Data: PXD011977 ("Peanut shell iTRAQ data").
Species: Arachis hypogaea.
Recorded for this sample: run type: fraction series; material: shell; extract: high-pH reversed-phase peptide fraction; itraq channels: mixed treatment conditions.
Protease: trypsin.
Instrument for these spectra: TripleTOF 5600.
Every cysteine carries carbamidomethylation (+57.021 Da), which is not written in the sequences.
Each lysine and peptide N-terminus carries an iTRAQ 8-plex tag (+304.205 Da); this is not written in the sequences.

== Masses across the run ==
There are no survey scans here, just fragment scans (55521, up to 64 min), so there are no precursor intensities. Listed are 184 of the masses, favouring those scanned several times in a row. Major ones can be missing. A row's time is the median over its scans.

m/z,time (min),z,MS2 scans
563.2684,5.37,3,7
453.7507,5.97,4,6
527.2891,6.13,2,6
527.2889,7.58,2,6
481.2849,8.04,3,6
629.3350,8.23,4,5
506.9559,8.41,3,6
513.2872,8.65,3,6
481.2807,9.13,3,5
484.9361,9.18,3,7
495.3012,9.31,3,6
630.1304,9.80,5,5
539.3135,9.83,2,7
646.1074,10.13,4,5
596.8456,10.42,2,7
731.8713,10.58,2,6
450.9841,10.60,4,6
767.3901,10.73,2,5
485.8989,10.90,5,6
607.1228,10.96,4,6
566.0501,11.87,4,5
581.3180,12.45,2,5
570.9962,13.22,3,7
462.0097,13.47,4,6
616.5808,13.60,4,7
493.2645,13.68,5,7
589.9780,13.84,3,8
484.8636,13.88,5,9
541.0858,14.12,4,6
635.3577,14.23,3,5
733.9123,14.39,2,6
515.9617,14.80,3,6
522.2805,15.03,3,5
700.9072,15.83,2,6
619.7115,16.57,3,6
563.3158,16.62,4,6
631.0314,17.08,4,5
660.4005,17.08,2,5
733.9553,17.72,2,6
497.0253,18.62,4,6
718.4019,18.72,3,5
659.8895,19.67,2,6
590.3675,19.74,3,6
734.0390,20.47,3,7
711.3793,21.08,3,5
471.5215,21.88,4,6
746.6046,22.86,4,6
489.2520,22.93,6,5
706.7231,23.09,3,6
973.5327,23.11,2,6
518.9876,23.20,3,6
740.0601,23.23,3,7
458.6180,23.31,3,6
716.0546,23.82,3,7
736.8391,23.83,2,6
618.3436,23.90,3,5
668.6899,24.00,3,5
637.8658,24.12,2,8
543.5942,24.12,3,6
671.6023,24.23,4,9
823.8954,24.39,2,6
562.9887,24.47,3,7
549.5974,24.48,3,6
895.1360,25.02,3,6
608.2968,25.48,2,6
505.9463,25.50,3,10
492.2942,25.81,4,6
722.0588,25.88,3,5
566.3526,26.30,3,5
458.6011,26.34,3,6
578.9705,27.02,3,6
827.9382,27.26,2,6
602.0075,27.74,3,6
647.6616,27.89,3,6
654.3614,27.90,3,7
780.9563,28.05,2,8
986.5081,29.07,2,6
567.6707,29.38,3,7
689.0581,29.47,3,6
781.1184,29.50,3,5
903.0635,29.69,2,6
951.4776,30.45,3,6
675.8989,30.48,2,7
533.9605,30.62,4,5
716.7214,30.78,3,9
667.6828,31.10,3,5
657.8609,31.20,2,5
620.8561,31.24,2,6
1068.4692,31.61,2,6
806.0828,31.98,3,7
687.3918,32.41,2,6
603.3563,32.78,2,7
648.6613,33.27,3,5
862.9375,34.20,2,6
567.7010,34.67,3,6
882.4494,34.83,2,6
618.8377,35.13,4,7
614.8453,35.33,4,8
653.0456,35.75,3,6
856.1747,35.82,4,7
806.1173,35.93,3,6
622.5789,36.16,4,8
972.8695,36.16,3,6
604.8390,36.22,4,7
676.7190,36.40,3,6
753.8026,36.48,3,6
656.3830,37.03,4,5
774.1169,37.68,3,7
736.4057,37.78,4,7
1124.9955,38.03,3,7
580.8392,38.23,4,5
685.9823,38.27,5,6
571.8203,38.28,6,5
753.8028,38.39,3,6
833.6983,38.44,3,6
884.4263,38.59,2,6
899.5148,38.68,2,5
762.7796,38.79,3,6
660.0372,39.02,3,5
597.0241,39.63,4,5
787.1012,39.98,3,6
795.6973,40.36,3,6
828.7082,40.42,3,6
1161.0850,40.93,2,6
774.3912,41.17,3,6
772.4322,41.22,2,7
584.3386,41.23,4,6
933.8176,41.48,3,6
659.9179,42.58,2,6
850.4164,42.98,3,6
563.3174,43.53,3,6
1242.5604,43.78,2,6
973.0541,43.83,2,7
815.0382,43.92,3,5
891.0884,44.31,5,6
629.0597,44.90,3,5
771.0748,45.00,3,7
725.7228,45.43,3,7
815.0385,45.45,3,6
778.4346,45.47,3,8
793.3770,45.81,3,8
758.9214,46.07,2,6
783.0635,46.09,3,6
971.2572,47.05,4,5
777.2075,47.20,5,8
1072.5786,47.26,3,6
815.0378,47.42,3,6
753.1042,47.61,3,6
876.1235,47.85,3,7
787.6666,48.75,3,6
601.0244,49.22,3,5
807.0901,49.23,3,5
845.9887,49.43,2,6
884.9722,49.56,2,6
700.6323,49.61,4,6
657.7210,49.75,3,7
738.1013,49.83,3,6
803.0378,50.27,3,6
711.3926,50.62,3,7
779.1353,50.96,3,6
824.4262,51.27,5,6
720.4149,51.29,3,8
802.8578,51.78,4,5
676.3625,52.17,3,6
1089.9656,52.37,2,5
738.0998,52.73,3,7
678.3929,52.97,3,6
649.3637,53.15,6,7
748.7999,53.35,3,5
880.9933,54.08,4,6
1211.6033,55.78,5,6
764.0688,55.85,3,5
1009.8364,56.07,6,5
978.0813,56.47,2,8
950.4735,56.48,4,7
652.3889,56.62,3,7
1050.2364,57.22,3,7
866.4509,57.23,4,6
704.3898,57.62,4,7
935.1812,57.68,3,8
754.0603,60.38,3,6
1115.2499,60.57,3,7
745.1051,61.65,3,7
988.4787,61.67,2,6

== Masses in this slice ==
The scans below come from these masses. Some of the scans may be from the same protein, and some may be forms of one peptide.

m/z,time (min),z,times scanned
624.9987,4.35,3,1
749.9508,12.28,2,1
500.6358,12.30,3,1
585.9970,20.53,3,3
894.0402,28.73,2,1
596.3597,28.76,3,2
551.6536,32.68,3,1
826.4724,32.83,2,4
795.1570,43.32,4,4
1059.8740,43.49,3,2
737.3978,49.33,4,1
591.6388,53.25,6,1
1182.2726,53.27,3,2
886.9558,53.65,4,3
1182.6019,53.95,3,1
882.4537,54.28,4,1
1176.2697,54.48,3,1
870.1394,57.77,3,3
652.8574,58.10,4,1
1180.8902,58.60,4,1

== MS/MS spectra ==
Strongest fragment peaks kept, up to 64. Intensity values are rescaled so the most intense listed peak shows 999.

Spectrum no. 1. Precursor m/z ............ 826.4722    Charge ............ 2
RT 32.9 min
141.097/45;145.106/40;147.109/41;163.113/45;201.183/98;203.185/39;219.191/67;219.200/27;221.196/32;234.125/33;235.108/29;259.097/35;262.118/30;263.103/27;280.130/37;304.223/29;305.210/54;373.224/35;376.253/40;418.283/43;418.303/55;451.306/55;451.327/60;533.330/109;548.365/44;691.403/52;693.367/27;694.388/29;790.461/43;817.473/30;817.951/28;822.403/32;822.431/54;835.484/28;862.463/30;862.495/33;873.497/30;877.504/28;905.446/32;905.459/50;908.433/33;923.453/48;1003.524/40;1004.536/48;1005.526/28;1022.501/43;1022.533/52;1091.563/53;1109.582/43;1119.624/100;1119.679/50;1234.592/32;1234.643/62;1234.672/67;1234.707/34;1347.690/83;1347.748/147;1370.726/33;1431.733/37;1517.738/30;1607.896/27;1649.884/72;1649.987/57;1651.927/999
Fragment assignments: y(3) +PTR at 373.224, y(7) at 862.463, y(10) +SAV at 1119.624, y(11) +D at 1234.643, b(1) +L at 418.303, b(2) +D at 533.330, b(4) +SA at 691.403, b(5) +V at 790.461, precursor-H2O 2+ at 817.473, precursor-NH3 2+ at 817.951
Possible sequences:
1. LDSAVFQLTPTR (probable)

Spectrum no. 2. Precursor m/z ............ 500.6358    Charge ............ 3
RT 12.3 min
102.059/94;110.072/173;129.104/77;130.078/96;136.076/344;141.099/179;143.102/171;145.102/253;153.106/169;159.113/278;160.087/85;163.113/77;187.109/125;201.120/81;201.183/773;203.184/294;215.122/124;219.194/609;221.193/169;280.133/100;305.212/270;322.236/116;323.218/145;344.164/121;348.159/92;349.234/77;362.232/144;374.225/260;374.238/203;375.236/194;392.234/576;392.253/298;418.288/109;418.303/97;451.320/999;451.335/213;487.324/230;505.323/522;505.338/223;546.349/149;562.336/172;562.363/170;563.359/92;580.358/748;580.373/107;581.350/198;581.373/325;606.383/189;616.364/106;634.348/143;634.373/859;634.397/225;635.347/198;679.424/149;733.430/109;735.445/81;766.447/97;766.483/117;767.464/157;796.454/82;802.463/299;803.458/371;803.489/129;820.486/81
Fragment assignments: y(1) +K at 451.320, y(2) +E at 580.358, y(3) +V at 679.424, y(4) +S at 766.447, b(1) +S at 392.234, b(2) +I at 505.323, b(3) +E at 634.373, b(4) +V at 733.430, b(5) +S at 820.486, y(2)-H2O at 562.336, b(2)-H2O at 487.324, b(3)-H2O at 616.364, b(5)-H2O at 802.463, a(3) at 606.383, cleaved tag at 305.212
Possible sequences:
1. SIEVSVEK picked at isotope +1 (secure)

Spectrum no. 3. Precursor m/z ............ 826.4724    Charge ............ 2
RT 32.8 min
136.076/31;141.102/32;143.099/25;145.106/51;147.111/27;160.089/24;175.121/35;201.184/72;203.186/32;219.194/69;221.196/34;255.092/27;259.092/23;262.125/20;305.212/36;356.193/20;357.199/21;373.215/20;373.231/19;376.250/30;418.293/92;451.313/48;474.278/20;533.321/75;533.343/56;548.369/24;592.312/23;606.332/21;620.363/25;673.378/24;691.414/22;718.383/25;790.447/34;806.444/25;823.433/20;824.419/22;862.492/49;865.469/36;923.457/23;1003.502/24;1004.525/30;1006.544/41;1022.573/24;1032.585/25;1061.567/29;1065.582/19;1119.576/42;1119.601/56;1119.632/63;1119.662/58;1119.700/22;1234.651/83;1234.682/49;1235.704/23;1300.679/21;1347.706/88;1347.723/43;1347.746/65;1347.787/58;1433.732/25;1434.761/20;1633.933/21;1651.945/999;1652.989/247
Same precursor as scan 1 and at about the same time. Recurring here: scan 1's b(1), b(2), b(5), y(3), y(10) and y(11).
Fragment assignments: y(1) +R at 175.121, y(3) +PT at 373.215, y(7) at 862.492, y(9) +AV at 1032.585, y(10) +S at 1119.601, y(11) +D at 1234.651, b(1) +L at 418.293, b(2) +D at 533.321, b(3) +S at 620.363, b(5) +AV at 790.447, b(7) +FQ at 1065.582, y(3)-NH3 at 356.193, b(4)-H2O at 673.378, cleaved tag at 305.212
Possible sequences:
1. LDSAVFQLTPTR (secure)

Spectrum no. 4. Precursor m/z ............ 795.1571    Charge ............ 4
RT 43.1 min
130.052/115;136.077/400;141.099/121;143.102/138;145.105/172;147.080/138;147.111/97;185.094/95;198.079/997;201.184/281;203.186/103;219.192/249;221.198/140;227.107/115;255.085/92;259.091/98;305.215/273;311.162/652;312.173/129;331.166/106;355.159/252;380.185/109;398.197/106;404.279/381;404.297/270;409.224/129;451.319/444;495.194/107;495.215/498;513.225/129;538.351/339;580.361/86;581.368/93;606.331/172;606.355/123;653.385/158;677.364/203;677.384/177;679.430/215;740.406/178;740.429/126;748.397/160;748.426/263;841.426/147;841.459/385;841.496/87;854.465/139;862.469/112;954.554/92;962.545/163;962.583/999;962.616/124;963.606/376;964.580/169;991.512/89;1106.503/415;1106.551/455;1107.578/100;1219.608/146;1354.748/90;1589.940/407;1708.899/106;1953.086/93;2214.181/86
Fragment assignments: y(1) +K at 451.319, y(2) +S at 538.351, y(3) +D at 653.385, y(4) +S at 740.406, y(5) +T at 841.459, y(6) +I at 954.554, y(10) at 1354.748, y(13) +PEQ at 1708.899, b(1) +V at 404.279, b(3) +SD at 606.331, b(4) +A at 677.384, b(5) +A at 748.426, b(6) +N at 862.469, b(7) +E at 991.512, b(9) +DL at 1219.608, Imm-Y at 136.077, cleaved tag at 305.215
Possible sequences:
1. VSDAANEDLYSPEQLASEITSDSK (secure)

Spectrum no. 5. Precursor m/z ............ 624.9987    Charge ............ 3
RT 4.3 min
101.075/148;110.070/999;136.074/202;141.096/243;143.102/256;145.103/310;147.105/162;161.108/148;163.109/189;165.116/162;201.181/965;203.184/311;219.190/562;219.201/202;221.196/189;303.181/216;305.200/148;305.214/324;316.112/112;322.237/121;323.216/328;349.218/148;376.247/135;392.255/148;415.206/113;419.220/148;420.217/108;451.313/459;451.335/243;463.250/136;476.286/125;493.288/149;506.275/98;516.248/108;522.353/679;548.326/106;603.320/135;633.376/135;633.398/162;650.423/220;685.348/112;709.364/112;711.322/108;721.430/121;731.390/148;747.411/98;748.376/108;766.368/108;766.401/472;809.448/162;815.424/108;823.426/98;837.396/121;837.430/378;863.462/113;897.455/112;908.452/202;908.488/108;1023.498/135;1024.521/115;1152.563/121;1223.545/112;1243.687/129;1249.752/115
Fragment assignments: y(1) +K at 451.313, y(2) +A at 522.353, y(3) +Q at 650.423, b(2) +ST at 493.288, b(4) +ES at 709.364, b(5) +G at 766.401, b(6) +A at 837.430, b(7) +A at 908.452, b(8) +D at 1023.498, b(10) +EA at 1223.545, y(3)-NH3 at 633.398, b(5)-H2O at 748.376, internal ADE at 316.112, cleaved tag at 305.214
Possible sequences:
1. STESGAADEAQAK (secure)

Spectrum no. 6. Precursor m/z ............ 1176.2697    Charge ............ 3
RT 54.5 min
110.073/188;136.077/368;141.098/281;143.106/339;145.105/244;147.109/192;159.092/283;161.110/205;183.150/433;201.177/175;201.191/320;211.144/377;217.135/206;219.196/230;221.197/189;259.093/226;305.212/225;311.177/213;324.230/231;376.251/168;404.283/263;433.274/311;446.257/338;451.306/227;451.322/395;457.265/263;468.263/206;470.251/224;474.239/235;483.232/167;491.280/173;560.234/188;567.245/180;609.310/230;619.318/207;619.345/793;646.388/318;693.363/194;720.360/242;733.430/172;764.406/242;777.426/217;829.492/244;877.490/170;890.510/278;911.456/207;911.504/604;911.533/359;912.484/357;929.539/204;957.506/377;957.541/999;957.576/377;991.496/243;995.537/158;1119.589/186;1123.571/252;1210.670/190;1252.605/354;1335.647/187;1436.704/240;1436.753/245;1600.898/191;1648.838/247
Fragment assignments: y(4) at 470.251, y(9) at 911.504, y(11) +DN(-nh3) at 1123.571, y(12) +E at 1252.605, y(15) +PLW at 1648.838, b(1) +Q at 433.274, b(3) +GE at 619.345, b(5) +PL at 829.492, b(6) +Q at 957.541, b(9) +PGV at 1210.670, y(10)-NH3 at 991.496, internal PGVG at 311.177, internal PGVGY at 474.239, internal VGYY at 483.232, Imm-H at 110.073, Imm-Y at 136.077, Imm-W at 159.092
Possible sequences:
1. QGEPLQPGVGYYVWPLWEDN(-nh3)GGLTLGHTR (uncertain)

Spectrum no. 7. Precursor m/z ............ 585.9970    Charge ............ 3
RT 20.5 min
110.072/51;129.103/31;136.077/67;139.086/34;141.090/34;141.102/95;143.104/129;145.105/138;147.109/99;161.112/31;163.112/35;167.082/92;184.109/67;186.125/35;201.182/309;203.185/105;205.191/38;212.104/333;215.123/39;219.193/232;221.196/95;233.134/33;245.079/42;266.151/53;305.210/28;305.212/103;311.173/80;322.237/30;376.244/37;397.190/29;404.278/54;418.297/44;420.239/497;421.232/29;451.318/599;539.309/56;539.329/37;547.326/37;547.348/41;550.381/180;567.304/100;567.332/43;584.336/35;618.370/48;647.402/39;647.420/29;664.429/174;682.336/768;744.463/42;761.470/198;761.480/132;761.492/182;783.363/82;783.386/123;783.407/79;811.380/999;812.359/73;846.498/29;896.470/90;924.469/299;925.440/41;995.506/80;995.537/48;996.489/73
Fragment assignments: y(1) +K at 451.318, y(2) +V at 550.381, y(3) +N at 664.429, y(4) +P at 761.480, b(1) +D at 420.239, b(2) +F at 567.304, b(3) +D at 682.336, b(4) +E at 811.380, b(5) +L at 924.469, b(6) +A at 995.506, y(3)-NH3 at 647.402, y(4)-NH3 at 744.463, a(2) at 539.309, a(4) at 783.386, a(5) at 896.470, internal PN-CO at 184.109, internal PN at 212.104, internal DE at 245.079, internal PNV at 311.173, cleaved tag at 305.212
Possible sequences:
1. DFDELAPNVK (secure)

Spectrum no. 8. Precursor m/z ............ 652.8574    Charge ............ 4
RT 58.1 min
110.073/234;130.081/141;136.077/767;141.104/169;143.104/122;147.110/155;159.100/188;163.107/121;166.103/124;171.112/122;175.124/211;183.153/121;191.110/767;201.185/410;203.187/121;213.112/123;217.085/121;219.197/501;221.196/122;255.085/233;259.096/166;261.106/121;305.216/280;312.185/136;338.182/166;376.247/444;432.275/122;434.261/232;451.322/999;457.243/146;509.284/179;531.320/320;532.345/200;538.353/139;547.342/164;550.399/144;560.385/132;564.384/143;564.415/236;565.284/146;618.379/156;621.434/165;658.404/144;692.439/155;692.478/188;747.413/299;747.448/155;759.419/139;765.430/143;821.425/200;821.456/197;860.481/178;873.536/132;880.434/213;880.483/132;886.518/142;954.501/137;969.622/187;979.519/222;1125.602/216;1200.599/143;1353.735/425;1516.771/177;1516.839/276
Fragment assignments: y(5) at 531.320, y(7) +AY at 765.430, y(9) +VD at 979.519, b(1) +E at 434.261, b(2) +L at 547.342, b(3) +A at 618.379, b(4) +E at 747.413, b(9) at 1353.735, b(10) +Y at 1516.771, Imm-H at 110.073, Imm-Y at 136.077, cleaved tag at 305.216
Possible sequences:
1. ELAEIHEINYIVDAYVSLGR (probable)

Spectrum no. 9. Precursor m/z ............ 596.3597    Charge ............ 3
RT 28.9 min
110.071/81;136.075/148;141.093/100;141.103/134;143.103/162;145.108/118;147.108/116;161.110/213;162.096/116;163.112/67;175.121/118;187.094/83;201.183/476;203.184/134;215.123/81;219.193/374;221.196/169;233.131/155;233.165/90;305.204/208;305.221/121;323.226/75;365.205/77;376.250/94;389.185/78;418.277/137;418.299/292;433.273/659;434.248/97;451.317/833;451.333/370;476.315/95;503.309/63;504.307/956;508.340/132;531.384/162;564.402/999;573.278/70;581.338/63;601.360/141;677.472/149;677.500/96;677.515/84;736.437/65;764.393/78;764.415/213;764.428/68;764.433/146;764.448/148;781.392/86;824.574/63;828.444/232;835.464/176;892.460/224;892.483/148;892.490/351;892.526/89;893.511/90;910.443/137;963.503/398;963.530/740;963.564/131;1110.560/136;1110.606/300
Fragment assignments: y(1) +K at 451.317, y(2) +L at 564.402, y(3) +L at 677.500, b(1) +Q at 433.273, b(2) +A at 504.307, b(3) +P at 601.360, b(4) +Y at 764.428, b(5) +A at 835.464, b(6) +G at 892.483, b(7) +A at 963.530, b(8) +F at 1110.606, a(2) at 476.315, internal PYAG at 389.185, Imm-Y at 136.075
Possible sequences:
1. QAPYAGAFLLK (secure)

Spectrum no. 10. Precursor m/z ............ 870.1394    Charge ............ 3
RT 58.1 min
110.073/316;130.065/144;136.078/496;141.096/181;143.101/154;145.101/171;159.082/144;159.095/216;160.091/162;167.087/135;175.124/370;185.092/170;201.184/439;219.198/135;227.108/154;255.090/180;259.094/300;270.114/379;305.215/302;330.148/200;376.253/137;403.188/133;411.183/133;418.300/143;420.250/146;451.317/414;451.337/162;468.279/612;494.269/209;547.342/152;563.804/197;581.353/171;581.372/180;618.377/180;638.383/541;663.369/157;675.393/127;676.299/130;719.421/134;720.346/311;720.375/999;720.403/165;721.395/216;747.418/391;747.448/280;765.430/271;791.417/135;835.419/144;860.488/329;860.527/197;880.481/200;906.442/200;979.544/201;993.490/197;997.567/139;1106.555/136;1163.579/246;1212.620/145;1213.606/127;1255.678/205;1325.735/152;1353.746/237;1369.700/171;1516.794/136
Same neutral mass as scan 8, at another charge and at about the same time. Shared peaks include that scan's b(2), b(3), b(4), b(9), b(10) and y(7).
Fragment assignments: y(7) at 765.430, y(11) at 1255.678, y(12) +N at 1369.700, b(2) +EL at 547.342, b(3) +A at 618.377, b(4) +E at 747.418, b(5) +I at 860.488, b(6) +H at 997.567, b(7) 2+ +E at 563.804, b(9) +IN at 1353.746, b(10) +Y at 1516.794, b(6)-H2O at 979.544, a(4) at 719.421, a(9) at 1325.735, Imm-H at 110.073, Imm-Y at 136.078, cleaved tag at 305.215
Possible sequences:
1. ELAEIHEINYIVDAYVSLGR (secure)

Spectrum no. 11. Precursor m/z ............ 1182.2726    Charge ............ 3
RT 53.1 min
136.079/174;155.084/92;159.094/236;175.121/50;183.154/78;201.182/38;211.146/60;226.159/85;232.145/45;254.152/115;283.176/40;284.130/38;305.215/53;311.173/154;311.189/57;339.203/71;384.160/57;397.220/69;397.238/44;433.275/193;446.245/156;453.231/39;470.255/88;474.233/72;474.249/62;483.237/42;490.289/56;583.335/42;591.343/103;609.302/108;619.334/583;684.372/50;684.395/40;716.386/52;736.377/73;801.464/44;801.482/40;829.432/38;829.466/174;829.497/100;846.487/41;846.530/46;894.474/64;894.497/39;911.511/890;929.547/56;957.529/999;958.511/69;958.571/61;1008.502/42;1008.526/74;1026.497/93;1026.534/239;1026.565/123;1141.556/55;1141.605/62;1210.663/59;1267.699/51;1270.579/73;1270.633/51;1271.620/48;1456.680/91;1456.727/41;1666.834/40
Fragment assignments: y(1) +R at 175.121, y(4) +GHT at 470.255, y(5) +L at 583.335, y(6) +T at 684.372, y(9) +GGL at 911.511, y(10) +N(deam) at 1026.534, y(11) +D at 1141.556, y(12) +E at 1270.579, y(13) +W at 1456.680, y(15) +PL at 1666.834, b(1) +Q at 433.275, b(2) +G at 490.289, b(3) +E at 619.334, b(4) +P at 716.386, b(5) +L at 829.466, b(6) +Q at 957.529, b(9) +PGV at 1210.663, b(10) +G at 1267.699, y(9)-NH3 at 894.474, y(10)-H2O at 1008.526, a(3) at 591.343, internal PL at 211.146, internal PGVG at 311.173, internal PLQ at 339.203, internal WPL at 397.220, internal PGVGY at 474.233, Imm-Y at 136.079, Imm-W at 159.094, cleaved tag at 305.215
Possible sequences:
1. QGEPLQPGVGYYVWPLWEDN(deam)GGLTLGHTR (secure)

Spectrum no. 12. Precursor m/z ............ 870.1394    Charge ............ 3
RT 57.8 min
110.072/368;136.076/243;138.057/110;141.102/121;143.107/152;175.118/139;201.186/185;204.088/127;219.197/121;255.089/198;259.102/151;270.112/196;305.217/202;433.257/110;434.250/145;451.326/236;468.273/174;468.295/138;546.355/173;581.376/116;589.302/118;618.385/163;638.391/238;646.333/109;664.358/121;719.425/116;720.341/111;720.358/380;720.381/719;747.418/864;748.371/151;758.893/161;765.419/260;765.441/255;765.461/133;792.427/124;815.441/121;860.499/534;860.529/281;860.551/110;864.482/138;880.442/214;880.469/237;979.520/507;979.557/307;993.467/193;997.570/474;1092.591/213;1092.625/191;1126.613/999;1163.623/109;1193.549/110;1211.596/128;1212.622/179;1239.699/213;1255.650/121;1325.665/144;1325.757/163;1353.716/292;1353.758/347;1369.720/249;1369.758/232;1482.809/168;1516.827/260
The same precursor as scan 10 and at about the same time. The peaks in common include scan 10's b(3), b(4), b(5), b(6), y(7) and y(12).
Fragment assignments: y(1) +R at 175.118, y(7) at 765.419, y(8) +D at 880.442, y(9) +V at 979.520, y(10) +I at 1092.591, y(11) +Y at 1255.650, y(12) +N at 1369.720, y(13) +I at 1482.809, b(1) +E at 434.250, b(3) +LA at 618.385, b(4) +E at 747.418, b(5) +I at 860.499, b(6) +H at 997.570, b(7) +E at 1126.613, b(8) +I at 1239.699, b(9) +N at 1353.716, b(10) 2+ +Y at 758.893, b(11) 2+ +I at 815.441, b(6)-H2O at 979.557, a(4) at 719.425, Imm-H at 110.072, Imm-Y at 136.076
Possible sequences:
1. ELAEIHEINYIVDAYVSLGR (secure)

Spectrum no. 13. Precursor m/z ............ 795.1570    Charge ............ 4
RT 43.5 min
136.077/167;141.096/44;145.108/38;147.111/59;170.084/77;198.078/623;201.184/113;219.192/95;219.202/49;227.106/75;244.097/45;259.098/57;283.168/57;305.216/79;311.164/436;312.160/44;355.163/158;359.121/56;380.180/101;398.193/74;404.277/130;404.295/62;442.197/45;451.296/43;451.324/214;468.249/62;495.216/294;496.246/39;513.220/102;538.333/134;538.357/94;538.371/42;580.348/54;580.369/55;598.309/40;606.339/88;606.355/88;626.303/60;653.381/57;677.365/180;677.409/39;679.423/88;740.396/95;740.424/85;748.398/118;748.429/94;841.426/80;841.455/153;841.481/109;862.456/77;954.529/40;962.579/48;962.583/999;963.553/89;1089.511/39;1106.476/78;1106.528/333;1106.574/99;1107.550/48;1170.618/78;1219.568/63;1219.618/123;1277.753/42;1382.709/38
The same precursor as scan 4 and at about the same time. Shared peaks include scan 4's b(5), b(6), b(9), y(1), y(2), y(3), y(4) and y(5).
Fragment assignments: y(1) +K at 451.324, y(2) +S at 538.357, y(3) +D at 653.381, y(4) +S at 740.396, y(5) +T at 841.455, y(6) +I at 954.529, y(8) +SE at 1170.618, b(1) +V at 404.277, b(3) +SD at 606.339, b(4) +A at 677.365, b(5) +A at 748.429, b(6) +N at 862.456, b(8) +ED at 1106.528, b(9) +L at 1219.618, b(8)-NH3 at 1089.511, internal PEQ at 355.163, internal NED at 359.121, internal PEQL at 468.249, Imm-Y at 136.077
Possible sequences:
1. VSDAANEDLYSPEQLASEITSDSK (secure)

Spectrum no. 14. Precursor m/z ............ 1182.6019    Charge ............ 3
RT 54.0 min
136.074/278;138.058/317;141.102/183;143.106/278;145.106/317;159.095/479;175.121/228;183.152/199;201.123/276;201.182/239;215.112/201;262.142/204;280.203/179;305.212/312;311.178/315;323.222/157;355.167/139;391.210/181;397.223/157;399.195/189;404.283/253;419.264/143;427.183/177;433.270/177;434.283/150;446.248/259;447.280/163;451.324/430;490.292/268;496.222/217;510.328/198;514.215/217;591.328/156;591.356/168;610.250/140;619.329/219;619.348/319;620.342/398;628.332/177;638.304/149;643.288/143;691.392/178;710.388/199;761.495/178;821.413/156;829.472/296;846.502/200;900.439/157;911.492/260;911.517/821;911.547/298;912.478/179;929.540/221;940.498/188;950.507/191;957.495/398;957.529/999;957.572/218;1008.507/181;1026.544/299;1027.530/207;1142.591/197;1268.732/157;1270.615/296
Fragment assignments: y(1) +R at 175.121, y(9) at 911.517, y(10) +N(deam) at 1026.544, y(12) +ED at 1270.615, b(1) +Q at 433.270, b(2) +G at 490.292, b(3) +E at 619.329, b(5) +PL at 829.472, b(6) +Q at 957.529, y(10)-H2O at 1008.507, b(6)-NH3 at 940.498, a(6) at 929.540, internal WPL at 397.223, Imm-Y at 136.074, cleaved tag at 305.212
Possible sequences:
1. QGEPLQPGVGYYVWPLWEDN(deam)GGLTLGHTR picked at isotope +1 (uncertain)

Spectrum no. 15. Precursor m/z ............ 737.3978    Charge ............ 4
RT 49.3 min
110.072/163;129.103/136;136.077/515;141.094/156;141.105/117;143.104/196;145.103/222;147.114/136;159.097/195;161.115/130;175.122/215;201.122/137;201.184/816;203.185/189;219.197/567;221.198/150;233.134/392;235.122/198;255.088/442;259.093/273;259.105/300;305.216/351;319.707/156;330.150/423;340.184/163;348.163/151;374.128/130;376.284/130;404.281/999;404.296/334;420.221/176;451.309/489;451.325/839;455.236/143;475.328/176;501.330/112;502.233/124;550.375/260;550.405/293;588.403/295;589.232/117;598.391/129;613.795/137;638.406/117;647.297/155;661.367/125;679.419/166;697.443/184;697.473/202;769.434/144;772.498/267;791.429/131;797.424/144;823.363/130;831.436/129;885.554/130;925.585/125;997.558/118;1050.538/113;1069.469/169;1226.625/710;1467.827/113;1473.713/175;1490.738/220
Fragment assignments: y(1) +K at 451.325, y(3) +FV at 697.443, b(1) +V at 404.281, b(2) +P at 501.330, b(4) +HM at 769.434, b(6) +LD at 997.558, b(8) +ND at 1226.625, b(10) +YT at 1490.738, b(10)-NH3 at 1473.713, a(1) at 376.284, Imm-H at 110.072, Imm-Y at 136.077, cleaved tag at 305.216
Possible sequences:
1. VPHMLDNDYTPYSALDIFVK (probable)

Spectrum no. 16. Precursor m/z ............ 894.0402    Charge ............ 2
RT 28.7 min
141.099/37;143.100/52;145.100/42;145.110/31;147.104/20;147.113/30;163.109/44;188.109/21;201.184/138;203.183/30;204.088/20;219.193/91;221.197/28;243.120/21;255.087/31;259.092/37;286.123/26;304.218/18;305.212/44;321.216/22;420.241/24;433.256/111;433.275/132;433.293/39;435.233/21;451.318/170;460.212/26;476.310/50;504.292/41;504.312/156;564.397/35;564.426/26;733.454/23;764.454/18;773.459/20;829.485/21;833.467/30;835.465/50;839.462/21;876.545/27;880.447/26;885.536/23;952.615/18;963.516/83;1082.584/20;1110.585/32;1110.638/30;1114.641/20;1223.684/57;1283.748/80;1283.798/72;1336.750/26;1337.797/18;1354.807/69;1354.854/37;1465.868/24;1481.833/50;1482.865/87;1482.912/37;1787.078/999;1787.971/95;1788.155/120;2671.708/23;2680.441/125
Same neutral mass as scan 9, in a different charge state and at about the same time. Shared peaks include that scan's b(1), b(2), b(5), b(7), b(8), y(1) and y(2).
Fragment assignments: y(1) +K at 451.318, y(2) +L at 564.397, y(6) at 952.615, y(9) +PYA at 1283.748, y(10) +A at 1354.807, b(1) +Q at 433.275, b(2) +A at 504.312, b(5) +PYA at 835.465, b(7) +GA at 963.516, b(8) +F at 1110.585, b(9) +L at 1223.684, b(10) +L at 1336.750, y(10)-NH3 at 1337.797, a(2) at 476.310, precursor-NH3 2+ at 885.536, precursor at 1787.078, cleaved tag at 305.212
Possible sequences:
1. QAPYAGAFLLK (secure)

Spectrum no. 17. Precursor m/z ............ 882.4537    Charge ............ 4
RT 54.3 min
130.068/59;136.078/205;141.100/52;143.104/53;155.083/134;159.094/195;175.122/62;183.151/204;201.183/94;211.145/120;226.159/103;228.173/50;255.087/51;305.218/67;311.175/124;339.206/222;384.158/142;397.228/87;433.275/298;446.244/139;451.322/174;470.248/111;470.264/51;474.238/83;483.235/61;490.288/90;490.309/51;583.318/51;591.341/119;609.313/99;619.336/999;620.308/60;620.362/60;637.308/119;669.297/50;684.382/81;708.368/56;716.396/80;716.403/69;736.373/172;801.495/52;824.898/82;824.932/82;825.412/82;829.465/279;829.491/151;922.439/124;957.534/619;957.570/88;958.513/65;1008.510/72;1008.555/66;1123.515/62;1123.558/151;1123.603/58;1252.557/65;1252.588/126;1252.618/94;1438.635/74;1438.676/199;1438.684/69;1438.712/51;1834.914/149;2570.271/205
Against scan 11, the neutral mass is about 18.01 Da lighter. The peaks in common include that scan's b(2), b(3), b(4), b(5), b(6), y(1), y(4) and y(6). Shifted by that mass: that scan's y(10) to 1008.510, y(11) to 1123.558, y(12) to 1252.588, y(13) to 1438.676.
Fragment assignments: y(1) +R at 175.122, y(4) +GHT at 470.248, y(6) +TL at 684.382, y(10) at 1008.510, y(11) +D at 1123.558, y(12) +E at 1252.588, y(13) +W at 1438.676, y(15) 2+ +PL at 824.898, y(16) +W at 1834.914, y(23) at 2570.271, b(1) +Q at 433.275, b(2) +G at 490.288, b(3) +E at 619.336, b(4) +P at 716.396, b(5) +L at 829.465, b(6) +Q at 957.534, a(3) at 591.341, internal PG at 155.083, internal PL-CO at 183.151, internal PL at 211.145, internal PGVG at 311.175, internal PLQ at 339.206, internal GYY at 384.158, internal PGVGY at 474.238, Imm-Y at 136.078, Imm-W at 159.094
Possible sequences:
1. QGEPLQPGVGYYVWPLWEDN(-nh3)GGLTLGHTR (favoured)

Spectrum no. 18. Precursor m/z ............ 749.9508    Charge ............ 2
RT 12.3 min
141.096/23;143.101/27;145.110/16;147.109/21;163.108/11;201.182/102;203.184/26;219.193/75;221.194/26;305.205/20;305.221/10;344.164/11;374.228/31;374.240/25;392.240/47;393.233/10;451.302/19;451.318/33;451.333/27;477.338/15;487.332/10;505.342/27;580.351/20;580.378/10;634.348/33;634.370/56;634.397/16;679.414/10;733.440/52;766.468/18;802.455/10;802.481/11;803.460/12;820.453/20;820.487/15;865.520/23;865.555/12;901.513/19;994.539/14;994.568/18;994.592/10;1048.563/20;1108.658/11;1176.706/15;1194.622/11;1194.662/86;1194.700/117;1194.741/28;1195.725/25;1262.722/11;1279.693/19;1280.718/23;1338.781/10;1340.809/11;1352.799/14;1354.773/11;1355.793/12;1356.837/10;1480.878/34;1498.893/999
Fragment assignments: y(1) +K at 451.318, y(2) +E at 580.351, y(4) +SV at 766.468, y(5) +V at 865.520, y(6) +E at 994.568, b(1) +S at 392.240, b(3) +IE at 634.370, b(4) +V at 733.440, b(5) +S at 820.487, b(7) +VE at 1048.563, b(5)-H2O at 802.455, b(6)-H2O at 901.513, a(2) at 477.338, precursor at 1498.893
Possible sequences:
1. SIEVSVEK (probable)

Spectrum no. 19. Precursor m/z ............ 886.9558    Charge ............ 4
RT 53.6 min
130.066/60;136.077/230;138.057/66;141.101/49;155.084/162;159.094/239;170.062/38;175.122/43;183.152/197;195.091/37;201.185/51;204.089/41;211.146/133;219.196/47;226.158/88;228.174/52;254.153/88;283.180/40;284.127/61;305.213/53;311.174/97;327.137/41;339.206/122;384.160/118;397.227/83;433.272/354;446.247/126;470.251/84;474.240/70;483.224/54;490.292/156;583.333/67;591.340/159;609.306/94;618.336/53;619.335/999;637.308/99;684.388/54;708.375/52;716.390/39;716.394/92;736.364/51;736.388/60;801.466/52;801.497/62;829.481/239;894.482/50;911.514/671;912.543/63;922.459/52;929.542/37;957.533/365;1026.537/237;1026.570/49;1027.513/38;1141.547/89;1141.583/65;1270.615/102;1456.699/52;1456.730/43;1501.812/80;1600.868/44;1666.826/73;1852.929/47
Same neutral mass as scan 11, at another charge. Recurring here: that scan's y(4), y(5), y(6), y(9), y(10), y(11), y(13) and y(15).
Fragment assignments: y(1) +R at 175.122, y(4) +GHT at 470.251, y(5) +L at 583.333, y(6) +T at 684.388, y(9) +GGL at 911.514, y(10) +N(deam) at 1026.537, y(11) +D at 1141.547, y(12) +E at 1270.615, y(13) +W at 1456.699, y(15) +PL at 1666.826, y(16) +W at 1852.929, b(1) +Q at 433.272, b(2) +G at 490.292, b(3) +E at 619.335, b(4) +P at 716.390, b(5) +L at 829.481, b(6) +Q at 957.533, y(9)-NH3 at 894.482, a(3) at 591.340, a(6) at 929.542, internal PG at 155.084, internal PL-CO at 183.152, internal PL at 211.146, internal PGV at 254.153, internal GEP at 284.127, internal PGVG at 311.174, internal YY at 327.137, internal PLQ at 339.206, internal GYY at 384.160, internal WPL at 397.227, internal PGVGY at 474.240, internal VGYY at 483.224, Imm-Y at 136.077, Imm-W at 159.094, cleaved tag at 305.213
Possible sequences:
1. QGEPLQPGVGYYVWPLWEDN(deam)GGLTLGHTR (secure)

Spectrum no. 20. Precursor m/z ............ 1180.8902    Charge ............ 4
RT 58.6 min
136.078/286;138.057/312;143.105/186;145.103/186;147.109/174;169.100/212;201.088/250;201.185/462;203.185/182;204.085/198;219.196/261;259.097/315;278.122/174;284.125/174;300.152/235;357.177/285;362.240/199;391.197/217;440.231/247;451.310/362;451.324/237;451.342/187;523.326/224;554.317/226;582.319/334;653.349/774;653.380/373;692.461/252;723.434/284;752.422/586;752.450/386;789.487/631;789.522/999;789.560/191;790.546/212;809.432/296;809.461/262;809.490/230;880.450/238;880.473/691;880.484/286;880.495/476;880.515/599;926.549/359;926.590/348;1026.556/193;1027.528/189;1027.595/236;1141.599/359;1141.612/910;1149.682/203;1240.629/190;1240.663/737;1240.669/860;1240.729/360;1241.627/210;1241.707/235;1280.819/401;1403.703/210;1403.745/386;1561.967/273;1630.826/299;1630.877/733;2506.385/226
Fragment assignments: y(1) +K at 451.324, y(4) +GAL at 692.461, y(5) +P at 789.522, y(6) +H at 926.590, y(9) +LQI at 1280.819, y(12) +PAI at 1561.967, y(21) at 2506.385, b(1) +G at 362.240, b(3) +GY at 582.319, b(4) +A at 653.349, b(5) +V at 752.422, b(6) +G at 809.432, b(7) +A at 880.484, b(9) +FN at 1141.599, b(10) +V at 1240.663, b(11) +Y at 1403.745, b(13) +NL at 1630.877, y(14)-NH3 2+ at 880.515, a(3) at 554.317, internal NLE at 357.177, internal YNL at 391.197, internal PAILQ at 523.326, Imm-Y at 136.078
Possible sequences:
1. GGYAVGAFNVYNLEGVEAVISAAEEEQSPAILQIHPGALK (probable)

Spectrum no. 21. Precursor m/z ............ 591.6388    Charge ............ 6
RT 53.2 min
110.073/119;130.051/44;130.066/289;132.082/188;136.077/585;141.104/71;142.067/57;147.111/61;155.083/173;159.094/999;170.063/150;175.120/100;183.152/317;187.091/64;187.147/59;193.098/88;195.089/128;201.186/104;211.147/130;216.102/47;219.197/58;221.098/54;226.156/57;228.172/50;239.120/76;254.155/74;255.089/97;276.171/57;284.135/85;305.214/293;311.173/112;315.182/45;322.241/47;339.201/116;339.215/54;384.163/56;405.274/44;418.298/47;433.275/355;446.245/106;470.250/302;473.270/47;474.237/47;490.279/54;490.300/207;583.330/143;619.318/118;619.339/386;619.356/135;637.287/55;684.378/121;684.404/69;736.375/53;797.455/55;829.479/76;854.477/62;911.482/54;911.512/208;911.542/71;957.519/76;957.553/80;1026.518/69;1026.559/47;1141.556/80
The same neutral mass as scan 19, in a different charge state and at about the same time. The peaks in common include scan 19's b(6), y(1), y(4), y(5), y(6), y(9), y(10) and y(11).
Fragment assignments: y(1) +R at 175.120, y(2) +T at 276.171, y(4) +GH at 470.250, y(5) +L at 583.330, y(6) +T at 684.378, y(7) +L at 797.455, y(8) +G at 854.477, y(9) +G at 911.512, y(10) +N(deam) at 1026.518, y(11) +D at 1141.556, b(1) +Q at 433.275, b(2) +G at 490.300, b(3) +E at 619.339, b(5) +PL at 829.479, b(6) +Q at 957.519, b(2)-NH3 at 473.270, a(1) at 405.274, internal PG at 155.083, internal GH at 195.089, internal PGVG at 311.173, internal PGVGY at 474.237, Imm-H at 110.073, Imm-Y at 136.077, Imm-W at 159.094, cleaved tag at 305.214
Possible sequences:
1. QGEPLQPGVGYYVWPLWEDN(deam)GGLTLGHTR (probable)

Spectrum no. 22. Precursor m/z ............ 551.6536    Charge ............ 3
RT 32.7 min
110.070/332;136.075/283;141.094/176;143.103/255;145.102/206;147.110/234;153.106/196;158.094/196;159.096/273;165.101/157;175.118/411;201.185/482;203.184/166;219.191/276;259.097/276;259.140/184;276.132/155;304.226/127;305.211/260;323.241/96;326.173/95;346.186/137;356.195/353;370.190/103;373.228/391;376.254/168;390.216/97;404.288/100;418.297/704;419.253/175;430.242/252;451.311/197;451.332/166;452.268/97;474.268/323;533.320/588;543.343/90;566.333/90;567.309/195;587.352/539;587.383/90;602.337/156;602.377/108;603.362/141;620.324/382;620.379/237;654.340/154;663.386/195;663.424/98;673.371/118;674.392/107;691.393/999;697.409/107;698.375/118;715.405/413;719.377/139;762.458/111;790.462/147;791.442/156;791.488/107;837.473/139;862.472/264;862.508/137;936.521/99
Fragment assignments: y(1) +R at 175.118, y(4) +TPT at 474.268, y(5) +L at 587.352, y(6) +Q at 715.405, y(7) +F at 862.472, b(1) +L at 418.297, b(2) +D at 533.320, b(4) +SA at 691.393, b(5) +V at 790.462, y(1)-NH3 at 158.094, y(2)-NH3 at 259.140, y(3)-NH3 at 356.195, y(6)-H2O at 697.409, y(6)-NH3 at 698.375, b(3)-H2O at 602.337, cleaved tag at 305.211
Possible sequences:
1. LDSAVFQLTPTR picked at isotope +1 (secure)

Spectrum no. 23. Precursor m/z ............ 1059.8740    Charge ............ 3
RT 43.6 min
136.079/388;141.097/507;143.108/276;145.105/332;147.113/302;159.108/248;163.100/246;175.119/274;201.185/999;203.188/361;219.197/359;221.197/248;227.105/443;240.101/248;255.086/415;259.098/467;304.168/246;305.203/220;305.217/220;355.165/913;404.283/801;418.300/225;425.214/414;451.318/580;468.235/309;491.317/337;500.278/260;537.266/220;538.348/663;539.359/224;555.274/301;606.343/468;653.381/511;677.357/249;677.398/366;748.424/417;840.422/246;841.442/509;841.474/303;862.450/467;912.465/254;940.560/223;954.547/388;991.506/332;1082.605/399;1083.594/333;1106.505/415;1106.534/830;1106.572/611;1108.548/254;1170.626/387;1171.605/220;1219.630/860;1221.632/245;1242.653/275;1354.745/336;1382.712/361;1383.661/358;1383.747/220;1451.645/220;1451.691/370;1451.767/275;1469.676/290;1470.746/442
The same neutral mass as scan 4, at another charge and at about the same time. Shared peaks include scan 4's b(7), b(9), y(1), y(2), y(3), y(5), y(6) and y(10).
Fragment assignments: y(1) +K at 451.318, y(2) +S at 538.348, y(3) +D at 653.381, y(5) +TS at 841.474, y(6) +I at 954.547, y(7) +E at 1083.594, y(8) +S at 1170.626, y(10) +LA at 1354.745, b(1) +V at 404.283, b(2) +S at 491.317, b(3) +D at 606.343, b(5) +AA at 748.424, b(6) +N at 862.450, b(7) +E at 991.506, b(8) +D at 1106.534, b(9) +L at 1219.630, b(11)-H2O at 1451.691, internal PEQ at 355.165, Imm-Y at 136.079
Possible sequences:
1. VSDAANEDLYSPEQLASEITSDSK (secure)

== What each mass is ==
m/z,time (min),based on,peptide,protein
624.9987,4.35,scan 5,STESGAADEAQAK,"Lon protease homolog, mitochondrial (A0A444XK44)"
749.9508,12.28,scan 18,SIEVSVEK,Ketose-bisphosphate aldolase class-II family protein (A0A6B9V6H0)
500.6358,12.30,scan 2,SIEVSVEK picked at isotope +1,Ketose-bisphosphate aldolase class-II family protein (A0A6B9V6H0)
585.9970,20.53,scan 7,DFDELAPNVK,"Lon protease homolog, mitochondrial (A0A444XK44)"
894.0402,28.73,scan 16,QAPYAGAFLLK,"Lon protease homolog, mitochondrial (A0A444XK44)"
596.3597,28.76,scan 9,QAPYAGAFLLK,"Lon protease homolog, mitochondrial (A0A444XK44)"
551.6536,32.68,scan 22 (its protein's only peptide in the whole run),LDSAVFQLTPTR picked at isotope +1,COP1-interacting protein 7 (A0A444XQ10) (rests on one peptide)
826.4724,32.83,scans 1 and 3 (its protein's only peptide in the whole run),LDSAVFQLTPTR,COP1-interacting protein 7 (A0A444XQ10) (rests on one peptide)
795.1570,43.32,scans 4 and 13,VSDAANEDLYSPEQLASEITSDSK,Ketose-bisphosphate aldolase class-II family protein (A0A6B9V6H0)
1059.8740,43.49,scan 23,VSDAANEDLYSPEQLASEITSDSK,Ketose-bisphosphate aldolase class-II family protein (A0A6B9V6H0)
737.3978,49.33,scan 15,VPHMLDNDYTPYSALDIFVK,Ketose-bisphosphate aldolase class-II family protein (A0A6B9V6H0)
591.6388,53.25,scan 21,QGEPLQPGVGYYVWPLWEDN(deam)GGLTLGHTR,Uncharacterized protein (A0A445D4P4)
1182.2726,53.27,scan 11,QGEPLQPGVGYYVWPLWEDN(deam)GGLTLGHTR,Uncharacterized protein (A0A445D4P4)
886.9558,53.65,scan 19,QGEPLQPGVGYYVWPLWEDN(deam)GGLTLGHTR,Uncharacterized protein (A0A445D4P4)
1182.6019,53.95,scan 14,QGEPLQPGVGYYVWPLWEDN(deam)GGLTLGHTR picked at isotope +1 (only a guess),"Uncharacterized protein (A0A445D4P4), if the peptide is right"
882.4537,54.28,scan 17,QGEPLQPGVGYYVWPLWEDN(-nh3)GGLTLGHTR (uncertain),"Uncharacterized protein (A0A445D4P4), if the peptide is right"
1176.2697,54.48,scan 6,QGEPLQPGVGYYVWPLWEDN(-nh3)GGLTLGHTR (only a guess),"Uncharacterized protein (A0A445D4P4), if the peptide is right"
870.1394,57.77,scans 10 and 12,ELAEIHEINYIVDAYVSLGR,Ketose-bisphosphate aldolase class-II family protein (A0A6B9V6H0)
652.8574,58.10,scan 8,ELAEIHEINYIVDAYVSLGR,Ketose-bisphosphate aldolase class-II family protein (A0A6B9V6H0)
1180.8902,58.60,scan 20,GGYAVGAFNVYNLEGVEAVISAAEEEQSPAILQIHPGALK,Ketose-bisphosphate aldolase class-II family protein (A0A6B9V6H0)

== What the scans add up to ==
- Scans 2, 4, 8, 10, 12, 13, 15, 18, 20 and 23: 5 peptides of Ketose-bisphosphate aldolase class-II family protein (DS421_19g645800, A0A6B9V6H0). These scans cover residues 111-130, 299-322, 546-565, 947-954 and 1112-1151 of its 1377 residues.
- Scans 5, 7, 9 and 16: 3 peptides of Lon protease homolog, mitochondrial (Ahy_B09g096340, A0A444XK44). These scans cover residues 79-91, 145-155 and 953-962 of its 995 residues.